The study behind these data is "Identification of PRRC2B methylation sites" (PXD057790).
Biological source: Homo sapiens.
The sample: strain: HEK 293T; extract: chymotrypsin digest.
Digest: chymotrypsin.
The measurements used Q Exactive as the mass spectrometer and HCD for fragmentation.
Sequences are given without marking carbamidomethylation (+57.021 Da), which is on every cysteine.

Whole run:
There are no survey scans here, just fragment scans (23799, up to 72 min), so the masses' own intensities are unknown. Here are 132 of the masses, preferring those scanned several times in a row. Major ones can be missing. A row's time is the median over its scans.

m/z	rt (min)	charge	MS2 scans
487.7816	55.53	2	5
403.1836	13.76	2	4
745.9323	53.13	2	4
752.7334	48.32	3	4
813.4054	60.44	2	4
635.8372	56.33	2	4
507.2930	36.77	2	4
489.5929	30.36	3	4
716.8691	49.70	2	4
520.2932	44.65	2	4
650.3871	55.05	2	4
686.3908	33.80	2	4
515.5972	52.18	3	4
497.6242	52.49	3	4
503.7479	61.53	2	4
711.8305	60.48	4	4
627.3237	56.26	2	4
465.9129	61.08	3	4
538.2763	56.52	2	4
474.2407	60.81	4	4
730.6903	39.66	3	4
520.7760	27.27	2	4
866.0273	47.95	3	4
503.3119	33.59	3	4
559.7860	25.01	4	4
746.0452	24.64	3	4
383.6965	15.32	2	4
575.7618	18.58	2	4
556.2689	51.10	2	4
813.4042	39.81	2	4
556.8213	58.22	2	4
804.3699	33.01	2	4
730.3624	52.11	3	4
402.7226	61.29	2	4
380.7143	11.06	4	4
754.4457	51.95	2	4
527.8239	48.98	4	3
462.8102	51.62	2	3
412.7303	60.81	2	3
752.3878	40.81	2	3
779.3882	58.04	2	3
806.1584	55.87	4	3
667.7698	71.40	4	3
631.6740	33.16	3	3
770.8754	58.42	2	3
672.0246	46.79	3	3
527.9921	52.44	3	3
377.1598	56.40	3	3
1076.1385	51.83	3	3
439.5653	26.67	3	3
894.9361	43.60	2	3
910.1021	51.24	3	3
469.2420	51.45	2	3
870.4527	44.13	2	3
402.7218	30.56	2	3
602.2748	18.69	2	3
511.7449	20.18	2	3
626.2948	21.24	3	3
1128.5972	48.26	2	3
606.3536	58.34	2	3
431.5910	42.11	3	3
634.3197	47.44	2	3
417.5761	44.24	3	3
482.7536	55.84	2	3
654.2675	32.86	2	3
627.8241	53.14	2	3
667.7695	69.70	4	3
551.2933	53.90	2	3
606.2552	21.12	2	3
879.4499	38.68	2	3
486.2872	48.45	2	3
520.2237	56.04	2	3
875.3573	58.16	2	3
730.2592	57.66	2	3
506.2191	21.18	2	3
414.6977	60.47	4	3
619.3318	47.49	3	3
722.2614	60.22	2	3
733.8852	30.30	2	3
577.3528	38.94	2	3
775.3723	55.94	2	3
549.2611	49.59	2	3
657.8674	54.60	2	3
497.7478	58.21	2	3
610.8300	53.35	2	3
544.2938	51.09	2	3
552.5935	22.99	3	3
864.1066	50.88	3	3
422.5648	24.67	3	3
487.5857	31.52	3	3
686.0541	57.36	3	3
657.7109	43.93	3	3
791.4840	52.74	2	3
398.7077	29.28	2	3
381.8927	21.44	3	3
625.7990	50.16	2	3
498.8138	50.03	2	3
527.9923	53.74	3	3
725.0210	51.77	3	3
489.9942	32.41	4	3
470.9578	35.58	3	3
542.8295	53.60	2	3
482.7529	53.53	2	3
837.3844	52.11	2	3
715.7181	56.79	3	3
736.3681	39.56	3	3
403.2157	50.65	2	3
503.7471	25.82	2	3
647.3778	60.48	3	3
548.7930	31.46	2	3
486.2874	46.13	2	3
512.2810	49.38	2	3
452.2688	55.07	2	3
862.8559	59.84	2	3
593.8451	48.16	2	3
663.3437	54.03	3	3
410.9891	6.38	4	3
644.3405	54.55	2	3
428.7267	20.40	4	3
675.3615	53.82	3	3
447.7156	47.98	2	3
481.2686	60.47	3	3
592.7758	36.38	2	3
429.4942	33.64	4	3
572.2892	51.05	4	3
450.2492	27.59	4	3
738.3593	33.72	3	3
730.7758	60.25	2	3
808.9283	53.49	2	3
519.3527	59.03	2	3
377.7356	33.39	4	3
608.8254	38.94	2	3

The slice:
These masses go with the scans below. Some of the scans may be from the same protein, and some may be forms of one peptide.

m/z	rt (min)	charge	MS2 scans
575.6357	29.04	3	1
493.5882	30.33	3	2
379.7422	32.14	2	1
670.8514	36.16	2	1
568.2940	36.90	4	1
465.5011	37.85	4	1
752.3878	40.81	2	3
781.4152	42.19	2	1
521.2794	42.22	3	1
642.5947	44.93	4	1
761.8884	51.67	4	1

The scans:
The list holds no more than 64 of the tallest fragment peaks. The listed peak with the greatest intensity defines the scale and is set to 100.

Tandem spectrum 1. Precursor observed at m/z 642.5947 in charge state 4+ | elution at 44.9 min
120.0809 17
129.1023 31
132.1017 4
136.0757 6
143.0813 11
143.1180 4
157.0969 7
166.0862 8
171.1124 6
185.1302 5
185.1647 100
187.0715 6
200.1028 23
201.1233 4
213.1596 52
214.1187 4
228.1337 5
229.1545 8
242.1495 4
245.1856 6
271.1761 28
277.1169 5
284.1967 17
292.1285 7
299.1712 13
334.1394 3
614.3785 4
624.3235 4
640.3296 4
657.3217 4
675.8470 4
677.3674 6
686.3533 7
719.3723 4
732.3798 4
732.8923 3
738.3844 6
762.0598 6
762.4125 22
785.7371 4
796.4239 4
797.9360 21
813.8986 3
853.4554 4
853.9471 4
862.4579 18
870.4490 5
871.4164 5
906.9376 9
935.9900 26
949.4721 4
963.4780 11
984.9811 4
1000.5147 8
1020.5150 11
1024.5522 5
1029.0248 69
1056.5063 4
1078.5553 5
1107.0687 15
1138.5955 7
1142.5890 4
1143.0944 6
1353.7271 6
Rank 1: IVAAGVGEFEAGISKNGQTREHALL
Match probability: 0.99
Marked peaks: 120.0809 (Imm-F) | 129.1023 (internal-GV-CO) | 132.1017 (y1) | 143.0813 (internal-AA) | 143.1180 (internal-VA-CO) | 157.0969 (internal-GV) | 171.1124 (internal-VA) | 185.1302 (internal-AL) | 185.1647 (a2) | 187.0715 (internal-GE) | 200.1028 (internal-AAG) | 201.1233 (internal-IS) | 213.1596 (b2) | 214.1187 (internal-GVG) | 228.1337 (internal-AGV) | 242.1495 (internal-VAA) | 245.1856 (y2) | 277.1169 (internal-EF) | 284.1967 (b3) | 299.1712 (internal-VAAG) | 334.1394 (internal-GEF) | 624.3235 (y17+++) | 677.3674 (y12++) | 686.3533 (y19+++) | 719.3723 (y20+++) | 738.3844 (y21+++) | 762.0598 (y22+++) | 762.4125 (y14++) | 785.7371 (y23+++) | 797.9360 (y15++) | 853.4554 (y16-H2O++) | 853.9471 (y16-NH3++) | 862.4579 (y16++) | 935.9900 (y17++) | 1000.5147 (y18++) | 1020.5150 (y19-NH3++) | 1024.5522 (y9) | 1029.0248 (y19++) | 1078.5553 (y20++) | 1107.0687 (y21++) | 1138.5955 (y10) | 1142.5890 (y22++) | 1143.0944 (y22++ isotope) | 1353.7271 (y12)

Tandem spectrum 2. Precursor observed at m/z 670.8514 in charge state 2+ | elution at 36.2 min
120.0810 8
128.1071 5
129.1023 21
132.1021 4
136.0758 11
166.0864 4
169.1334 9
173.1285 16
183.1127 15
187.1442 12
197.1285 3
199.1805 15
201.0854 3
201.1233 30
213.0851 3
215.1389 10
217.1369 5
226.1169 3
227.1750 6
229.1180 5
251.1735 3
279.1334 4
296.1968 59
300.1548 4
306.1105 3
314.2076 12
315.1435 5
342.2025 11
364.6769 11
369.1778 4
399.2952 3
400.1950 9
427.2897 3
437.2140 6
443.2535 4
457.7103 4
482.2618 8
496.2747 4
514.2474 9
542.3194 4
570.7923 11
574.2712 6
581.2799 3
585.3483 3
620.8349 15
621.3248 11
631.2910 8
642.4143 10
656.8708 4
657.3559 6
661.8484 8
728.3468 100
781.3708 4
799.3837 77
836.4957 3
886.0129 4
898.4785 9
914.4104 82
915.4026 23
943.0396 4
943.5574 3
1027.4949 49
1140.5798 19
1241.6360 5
Rank 1: VTIIDAPGHRDF
Match probability: 0.99
Marked peaks: 120.0810 (Imm-F) | 166.0864 (y1) | 173.1285 (a2) | 183.1127 (b2-H2O) | 187.1442 (internal-TI-CO) | 197.1285 (internal-TI-H2O) | 199.1805 (internal-II-CO) | 201.1233 (b2) | 215.1389 (internal-TI) | 226.1169 (internal-APG) | 227.1750 (internal-II) | 229.1180 (internal-ID) | 296.1968 (b3-H2O) | 300.1548 (internal-IDA) | 314.2076 (b3) | 342.2025 (internal-IID) | 364.6769 (y6++) | 399.2952 (a4) | 400.1950 (y7++) | 427.2897 (b4) | 437.2140 (y3) | 457.7103 (y8++) | 514.2474 (y9++) | 542.3194 (b5) | 570.7923 (y10++) | 574.2712 (y4) | 631.2910 (y5) | 661.8484 (prec-H2O++) | 728.3468 (y6) | 781.3708 (y7-H2O) | 799.3837 (y7) | 914.4104 (y8) | 1027.4949 (y9) | 1140.5798 (y10) | 1241.6360 (y11)

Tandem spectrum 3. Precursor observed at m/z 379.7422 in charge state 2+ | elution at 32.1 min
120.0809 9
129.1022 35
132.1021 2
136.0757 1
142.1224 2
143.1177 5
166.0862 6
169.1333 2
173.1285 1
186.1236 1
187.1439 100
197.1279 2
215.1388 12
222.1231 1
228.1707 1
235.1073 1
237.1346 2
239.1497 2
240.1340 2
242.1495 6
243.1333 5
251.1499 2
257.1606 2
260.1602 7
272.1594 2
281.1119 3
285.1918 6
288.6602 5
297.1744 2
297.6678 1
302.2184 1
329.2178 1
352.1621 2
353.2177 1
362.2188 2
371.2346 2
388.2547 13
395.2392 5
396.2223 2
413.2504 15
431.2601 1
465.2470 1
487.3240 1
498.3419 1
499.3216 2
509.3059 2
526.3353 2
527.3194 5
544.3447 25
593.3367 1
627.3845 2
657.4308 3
Rank 1: TLGVKQL
Match probability: 0.99
Marked peaks: 132.1021 (y1) | 187.1439 (a2) | 197.1279 (b2-H2O) | 215.1388 (b2) | 228.1707 (internal-VK) | 242.1495 (y2-H2O) | 243.1333 (y2-NH3) | 257.1606 (internal-KQ) | 260.1602 (y2) | 272.1594 (b3) | 285.1918 (internal-GVK) | 329.2178 (y6++) | 353.2177 (b4-H2O) | 388.2547 (y3) | 413.2504 (internal-GVKQ) | 487.3240 (y4) | 499.3216 (b5) | 527.3194 (y5-NH3) | 544.3447 (y5) | 627.3845 (b6) | 657.4308 (y6)

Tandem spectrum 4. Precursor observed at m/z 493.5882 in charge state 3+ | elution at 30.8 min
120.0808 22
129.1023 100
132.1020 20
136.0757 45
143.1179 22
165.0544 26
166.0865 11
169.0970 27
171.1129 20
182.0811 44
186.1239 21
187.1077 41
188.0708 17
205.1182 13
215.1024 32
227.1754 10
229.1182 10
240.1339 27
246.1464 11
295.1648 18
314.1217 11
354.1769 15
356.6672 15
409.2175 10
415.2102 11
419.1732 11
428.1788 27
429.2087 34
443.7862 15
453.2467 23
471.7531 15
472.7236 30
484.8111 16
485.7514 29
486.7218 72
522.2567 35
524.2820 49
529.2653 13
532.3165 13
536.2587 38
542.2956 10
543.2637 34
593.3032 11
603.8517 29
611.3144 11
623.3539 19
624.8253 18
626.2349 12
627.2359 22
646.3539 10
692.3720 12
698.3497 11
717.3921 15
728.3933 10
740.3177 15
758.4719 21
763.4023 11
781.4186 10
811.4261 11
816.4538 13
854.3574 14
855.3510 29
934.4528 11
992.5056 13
Rank 1: VDSGKSTTTGHLIY
Match probability: 0.99
Marked peaks: 136.0757 (Imm-Y) | 182.0811 (y1) | 187.1077 (a2) | 215.1024 (b2) | 295.1648 (y2) | 453.2467 (y8++) | 536.2587 (b11++) | 934.4528 (b10) | 992.5056 (y9)

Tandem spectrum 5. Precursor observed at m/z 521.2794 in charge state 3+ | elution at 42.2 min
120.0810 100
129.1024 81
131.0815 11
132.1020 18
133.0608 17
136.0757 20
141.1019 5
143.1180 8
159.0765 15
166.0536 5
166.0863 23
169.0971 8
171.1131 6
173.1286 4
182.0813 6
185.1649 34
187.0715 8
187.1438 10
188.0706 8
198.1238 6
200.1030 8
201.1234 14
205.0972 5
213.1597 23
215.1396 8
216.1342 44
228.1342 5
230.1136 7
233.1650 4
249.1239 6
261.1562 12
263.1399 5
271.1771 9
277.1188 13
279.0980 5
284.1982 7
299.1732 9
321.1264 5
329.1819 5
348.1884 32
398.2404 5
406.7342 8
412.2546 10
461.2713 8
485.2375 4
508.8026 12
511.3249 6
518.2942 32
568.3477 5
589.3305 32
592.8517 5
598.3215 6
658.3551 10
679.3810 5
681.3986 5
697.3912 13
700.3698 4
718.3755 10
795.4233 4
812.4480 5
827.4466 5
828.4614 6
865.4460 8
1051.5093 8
Against scan 1, the neutral mass is about 1005.53 Da lighter. The peaks in common include that scan's b2 and b3. Shifted by that mass: that scan's y10 to 133.0608 (y1 here), y12 to 348.1884 (y3 here).
Rank 1: IVAAGVGEFEAGISKN
Match probability: 0.99
Marked peaks: 120.0810 (Imm-F) | 131.0815 (y2++) | 133.0608 (y1) | 143.1180 (internal-VA-CO) | 159.0765 (internal-GE-CO) | 166.0863 (y3-NH3++) | 171.1131 (internal-VA) | 173.1286 (internal-IS-CO) | 185.1649 (a2) | 187.0715 (internal-GE) | 198.1238 (internal-SK-H2O) | 200.1030 (internal-AAG) | 201.1234 (internal-IS) | 213.1597 (b2) | 216.1342 (internal-SK) | 228.1342 (internal-AGV) | 249.1239 (internal-EF-CO) | 261.1562 (y2) | 277.1188 (internal-EF) | 284.1982 (b3) | 299.1732 (internal-VAAG) | 329.1819 (internal-AGIS) | 348.1884 (y3) | 412.2546 (b5) | 461.2713 (y4) | 511.3249 (b6) | 518.2942 (y5) | 568.3477 (b7) | 589.3305 (y6) | 679.3810 (b8-H2O) | 697.3912 (b8) | 700.3698 (y7-H2O) | 718.3755 (y7) | 865.4460 (y8) | 1051.5093 (y10)

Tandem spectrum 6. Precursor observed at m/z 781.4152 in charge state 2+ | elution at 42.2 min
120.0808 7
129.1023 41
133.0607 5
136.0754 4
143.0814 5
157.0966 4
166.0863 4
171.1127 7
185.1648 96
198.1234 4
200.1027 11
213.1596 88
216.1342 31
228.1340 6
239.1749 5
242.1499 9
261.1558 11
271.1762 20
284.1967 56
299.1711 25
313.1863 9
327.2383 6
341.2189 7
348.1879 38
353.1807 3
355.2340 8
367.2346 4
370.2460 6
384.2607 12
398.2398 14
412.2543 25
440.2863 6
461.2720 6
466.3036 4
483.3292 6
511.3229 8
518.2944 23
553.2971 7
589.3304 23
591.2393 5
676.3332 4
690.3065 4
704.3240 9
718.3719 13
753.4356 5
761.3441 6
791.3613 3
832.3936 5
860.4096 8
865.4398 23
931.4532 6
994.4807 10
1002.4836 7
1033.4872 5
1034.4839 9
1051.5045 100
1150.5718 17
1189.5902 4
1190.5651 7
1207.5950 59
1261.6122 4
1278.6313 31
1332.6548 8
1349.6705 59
The same neutral mass as scan 5, in a different charge state and at about the same time. The peaks in common include scan 5's y2, y3, y4, y5, y6, y7, y8 and y10.
Rank 1: IVAAGVGEFEAGISKN
Match probability: 0.99
Marked peaks: 120.0808 (Imm-F) | 129.1023 (internal-GV-CO) | 133.0607 (y1) | 143.0814 (internal-AA) | 157.0966 (internal-GV) | 171.1127 (internal-VA) | 185.1648 (a2) | 198.1234 (internal-SK-H2O) | 200.1027 (internal-AAG) | 213.1596 (b2) | 216.1342 (internal-SK) | 228.1340 (internal-AGV) | 242.1499 (internal-VAA) | 261.1558 (y2) | 284.1967 (b3) | 299.1711 (internal-VAAG) | 327.2383 (a4) | 348.1879 (y3) | 355.2340 (b4) | 384.2607 (a5) | 412.2543 (b5) | 461.2720 (y4) | 483.3292 (a6) | 511.3229 (b6) | 518.2944 (y5) | 589.3304 (y6) | 718.3719 (y7) | 865.4398 (y8) | 994.4807 (y9) | 1033.4872 (y10-H2O) | 1034.4839 (y10-NH3) | 1051.5045 (y10) | 1150.5718 (y11) | 1189.5902 (y12-H2O) | 1190.5651 (y12-NH3) | 1207.5950 (y12) | 1261.6122 (y13-NH3) | 1278.6313 (y13) | 1349.6705 (y14)

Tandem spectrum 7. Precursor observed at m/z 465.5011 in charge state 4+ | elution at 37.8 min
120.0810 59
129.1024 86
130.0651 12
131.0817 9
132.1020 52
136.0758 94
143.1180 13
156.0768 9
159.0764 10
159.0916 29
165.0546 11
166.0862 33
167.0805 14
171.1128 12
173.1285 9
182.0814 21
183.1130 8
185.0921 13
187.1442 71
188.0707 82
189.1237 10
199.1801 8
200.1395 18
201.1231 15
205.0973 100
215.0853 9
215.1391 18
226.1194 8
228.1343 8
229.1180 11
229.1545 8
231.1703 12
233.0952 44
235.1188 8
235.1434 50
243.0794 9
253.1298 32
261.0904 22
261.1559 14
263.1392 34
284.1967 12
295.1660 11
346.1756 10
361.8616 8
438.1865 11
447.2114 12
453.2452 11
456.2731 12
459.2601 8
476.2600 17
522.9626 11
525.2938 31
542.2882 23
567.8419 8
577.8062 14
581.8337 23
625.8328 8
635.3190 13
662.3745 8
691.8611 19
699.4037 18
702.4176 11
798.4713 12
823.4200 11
Rank 1: YVTIIDAPGHRDFIKN
Match probability: 0.90
Marked peaks: 120.0810 (Imm-F) | 131.0817 (y2++) | 136.0758 (Imm-Y) | 226.1194 (internal-APG) | 235.1434 (a2) | 261.1559 (y2) | 263.1392 (b2) | 346.1756 (b3-H2O) | 361.8616 (y9+++) | 459.2601 (b4-H2O) | 542.2882 (y9++) | 577.8062 (y10++) | 635.3190 (y11++) | 691.8611 (y12++)

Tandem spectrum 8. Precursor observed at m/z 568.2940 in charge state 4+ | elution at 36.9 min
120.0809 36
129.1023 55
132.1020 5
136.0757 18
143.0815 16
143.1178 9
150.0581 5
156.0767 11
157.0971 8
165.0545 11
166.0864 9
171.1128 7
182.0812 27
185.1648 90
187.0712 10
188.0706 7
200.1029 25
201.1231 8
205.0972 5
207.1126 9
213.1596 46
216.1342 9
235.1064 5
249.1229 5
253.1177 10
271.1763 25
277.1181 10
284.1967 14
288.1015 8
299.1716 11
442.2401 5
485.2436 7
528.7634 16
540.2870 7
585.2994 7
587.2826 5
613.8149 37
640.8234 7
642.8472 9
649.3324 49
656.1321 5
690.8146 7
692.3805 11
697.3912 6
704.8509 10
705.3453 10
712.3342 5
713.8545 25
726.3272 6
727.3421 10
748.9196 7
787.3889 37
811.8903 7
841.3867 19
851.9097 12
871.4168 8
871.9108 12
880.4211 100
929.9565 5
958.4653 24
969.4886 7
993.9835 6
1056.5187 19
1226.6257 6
Against scan 1, this peptide measures about 297.20 Da lighter. The peaks in common include that scan's b2 and b3. Moved by the same mass, divided by the ion's charge: that scan's y9 to 727.3421 (y6 here), y10 to 841.3867 (y7 here), y12 to 1056.5187 (y9 here), y12++ to 528.7634 (y9++ here), y14++ to 613.8149 (y11++ here).
Rank 1: IVAAGVGEFEAGISKNGQTREH
Match probability: 0.99
Marked peaks: 120.0809 (Imm-F) | 129.1023 (internal-GV-CO) | 143.0815 (internal-AA) | 143.1178 (internal-VA-CO) | 156.0767 (y1) | 157.0971 (internal-GV) | 171.1128 (internal-VA) | 185.1648 (a2) | 187.0712 (internal-GE) | 200.1029 (internal-AAG) | 201.1231 (internal-IS) | 213.1596 (b2) | 216.1342 (internal-SK) | 249.1229 (internal-EF-CO) | 277.1181 (internal-EF) | 284.1967 (b3) | 299.1716 (internal-VAAG) | 485.2436 (y8++) | 528.7634 (y9++) | 585.2994 (y10++) | 587.2826 (y16+++) | 613.8149 (y11++) | 640.8234 (y12-NH3++) | 649.3324 (y12++) | 697.3912 (b8) | 704.8509 (y13-H2O++) | 705.3453 (y13-NH3++) | 713.8545 (y13++) | 727.3421 (y6) | 787.3889 (y14++) | 841.3867 (y7) | 851.9097 (y15++) | 871.4168 (y16-H2O++) | 871.9108 (y16-NH3++) | 880.4211 (y16++) | 929.9565 (y17++) | 958.4653 (y18++) | 969.4886 (y8) | 993.9835 (y19++) | 1056.5187 (y9) | 1226.6257 (y11)

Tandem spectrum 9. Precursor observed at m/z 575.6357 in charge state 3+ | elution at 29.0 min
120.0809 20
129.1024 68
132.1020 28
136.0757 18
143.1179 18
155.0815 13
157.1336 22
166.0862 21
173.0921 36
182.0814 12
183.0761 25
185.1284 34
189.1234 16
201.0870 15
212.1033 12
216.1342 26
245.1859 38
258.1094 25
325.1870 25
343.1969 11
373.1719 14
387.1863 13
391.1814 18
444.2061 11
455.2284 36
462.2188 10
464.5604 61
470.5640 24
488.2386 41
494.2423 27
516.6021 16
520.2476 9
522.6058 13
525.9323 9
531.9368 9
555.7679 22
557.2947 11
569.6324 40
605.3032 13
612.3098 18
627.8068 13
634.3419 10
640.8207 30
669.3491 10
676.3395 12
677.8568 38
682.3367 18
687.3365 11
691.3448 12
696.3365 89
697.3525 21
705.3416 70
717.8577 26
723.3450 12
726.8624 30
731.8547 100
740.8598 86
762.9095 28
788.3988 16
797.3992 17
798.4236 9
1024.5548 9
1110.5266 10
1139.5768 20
Compared with scan 1, the neutral mass is about 842.46 Da lighter. The peaks in common include that scan's y1, y2 and y9.
Rank 1: EAGISKN(deam)GQTREHALL
Match probability: 0.98
Marked peaks: 132.1020 (y1) | 157.1336 (internal-AL-CO) | 173.0921 (a2) | 183.0761 (b2-H2O) | 185.1284 (internal-AL) | 201.0870 (b2) | 216.1342 (internal-SK) | 245.1859 (y2) | 258.1094 (b3) | 494.2423 (b10++) | 569.6324 (prec-H2O+++) | 627.8068 (b12-H2O++) | 634.3419 (y11++) | 669.3491 (y12-NH3++) | 677.8568 (y12++) | 696.3365 (b13-H2O++) | 705.3416 (b13++) | 731.8547 (b14-H2O++) | 740.8598 (b14++) | 762.9095 (y14++) | 788.3988 (b15-H2O++) | 797.3992 (b15++) | 798.4236 (y15++) | 1024.5548 (y9) | 1139.5768 (y10)

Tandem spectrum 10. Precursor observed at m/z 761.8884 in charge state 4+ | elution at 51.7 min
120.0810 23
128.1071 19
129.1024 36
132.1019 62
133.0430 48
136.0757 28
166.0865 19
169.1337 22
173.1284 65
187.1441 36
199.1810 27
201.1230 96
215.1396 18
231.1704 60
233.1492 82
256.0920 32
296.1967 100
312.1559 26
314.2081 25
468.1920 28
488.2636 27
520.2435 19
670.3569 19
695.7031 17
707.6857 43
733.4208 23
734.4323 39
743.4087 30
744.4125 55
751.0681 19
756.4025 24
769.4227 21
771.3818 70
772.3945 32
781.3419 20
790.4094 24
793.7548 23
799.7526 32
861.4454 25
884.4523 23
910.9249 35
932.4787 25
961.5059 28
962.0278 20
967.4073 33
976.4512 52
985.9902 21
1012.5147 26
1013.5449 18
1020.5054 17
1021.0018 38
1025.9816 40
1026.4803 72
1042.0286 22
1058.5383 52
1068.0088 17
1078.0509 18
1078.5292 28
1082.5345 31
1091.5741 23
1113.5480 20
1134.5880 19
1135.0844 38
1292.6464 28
Rank 1: VTIIDAPGHRDFIKNMITGTSQADCAVL picked at isotope +1
Match probability: 0.70
Alternatives: VTIIDAPGHRDFIKN(deam)MITGTSQADCAVL (confidence 0.20)
Deamidation and a 13C precursor both add about 1 Da.
Marked peaks (first sequence): 120.0810 (Imm-F) | 132.1019 (y1) | 133.0430 (Imm-C(cam)) | 173.1284 (a2) | 201.1230 (b2) | 231.1704 (y2) | 296.1967 (b3-H2O) | 314.2081 (b3) | 961.5059 (b17++) | 1134.5880 (b21++) | 1135.0844 (b21++ isotope)

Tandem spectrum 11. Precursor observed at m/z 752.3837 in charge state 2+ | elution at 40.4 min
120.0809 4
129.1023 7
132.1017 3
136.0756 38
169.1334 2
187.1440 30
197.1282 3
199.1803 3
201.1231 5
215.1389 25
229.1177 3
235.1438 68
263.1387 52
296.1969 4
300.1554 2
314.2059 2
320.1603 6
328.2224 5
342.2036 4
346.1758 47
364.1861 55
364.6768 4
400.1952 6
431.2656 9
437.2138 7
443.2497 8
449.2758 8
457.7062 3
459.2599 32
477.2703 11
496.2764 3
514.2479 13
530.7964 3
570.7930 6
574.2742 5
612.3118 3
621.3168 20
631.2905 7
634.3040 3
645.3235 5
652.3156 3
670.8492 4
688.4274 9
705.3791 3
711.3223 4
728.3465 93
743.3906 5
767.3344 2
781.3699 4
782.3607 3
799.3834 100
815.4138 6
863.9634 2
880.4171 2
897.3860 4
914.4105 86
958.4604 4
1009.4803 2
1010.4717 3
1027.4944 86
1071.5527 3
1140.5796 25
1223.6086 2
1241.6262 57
Against scan 2, this peptide measures about 163.06 Da heavier. Shared peaks include scan 2's y7++, y8, y8++, y9, y9++, y10, y10++ and y11. Moved by the same mass: scan 2's b2 to 364.1861 (b3 here), b3 to 477.2703 (b4 here), b5 to 705.3791 (b6 here).
Rank 1: YVTIIDAPGHRDF
Match probability: 0.99
Marked peaks: 120.0809 (Imm-F) | 136.0756 (Imm-Y) | 187.1440 (internal-TI-CO) | 197.1282 (internal-TI-H2O) | 201.1231 (internal-VT) | 215.1389 (internal-TI) | 229.1177 (internal-ID) | 235.1438 (a2) | 263.1387 (b2) | 296.1969 (internal-VTI-H2O) | 300.1554 (internal-IDA) | 314.2059 (internal-VTI) | 328.2224 (internal-TII) | 342.2036 (internal-IID) | 346.1758 (b3-H2O) | 364.1861 (b3) | 364.6768 (y6++) | 400.1952 (y7++) | 437.2138 (y3) | 443.2497 (internal-TIID) | 449.2758 (a4) | 457.7062 (y8++) | 459.2599 (b4-H2O) | 477.2703 (b4) | 514.2479 (y9++) | 570.7930 (y10++) | 574.2742 (y4) | 612.3118 (y11-H2O++) | 621.3168 (y11++) | 631.2905 (y5) | 670.8492 (y12++) | 705.3791 (b6) | 711.3223 (y6-NH3) | 728.3465 (y6) | 781.3699 (y7-H2O) | 782.3607 (y7-NH3) | 799.3834 (y7) | 897.3860 (y8-NH3) | 914.4105 (y8) | 1009.4803 (y9-H2O) | 1010.4717 (y9-NH3) | 1027.4944 (y9) | 1140.5796 (y10) | 1223.6086 (y11-H2O) | 1241.6262 (y11)

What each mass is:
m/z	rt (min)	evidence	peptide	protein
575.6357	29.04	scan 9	EAGISKN(deam)GQTREHALL	EEF1A1 (or a close relative)
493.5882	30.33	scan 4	VDSGKSTTTGHLIY	EEF1A1 (or a close relative)
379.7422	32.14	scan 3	TLGVKQL	EEF1A1 (or a close relative)
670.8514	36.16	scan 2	VTIIDAPGHRDF	EEF1A1 (or a close relative)
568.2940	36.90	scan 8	IVAAGVGEFEAGISKNGQTREH	EEF1A1 (or a close relative)
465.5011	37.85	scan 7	YVTIIDAPGHRDFIKN	EEF1A1 (or a close relative)
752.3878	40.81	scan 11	YVTIIDAPGHRDF	EEF1A1 (or a close relative)
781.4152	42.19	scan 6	IVAAGVGEFEAGISKN	EEF1A1 (or a close relative)
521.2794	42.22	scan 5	IVAAGVGEFEAGISKN	EEF1A1 (or a close relative)
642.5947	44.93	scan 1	IVAAGVGEFEAGISKNGQTREHALL	EEF1A1 (or a close relative)
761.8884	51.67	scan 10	VTIIDAPGHRDFIKNMITGTSQADCAVL picked at isotope +1 (uncertain)	EEF1A1 (or a close relative)

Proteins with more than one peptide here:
- Scans 1, 2, 3, 4, 5, 6, 7, 8, 9, 10 and 11: 10 peptides of Elongation factor 1-alpha 1 (EEF1A1, P68104). These scans cover residues 16-29, 86-139 and 142-148 of its 462 residues. Each could also come from a close relative.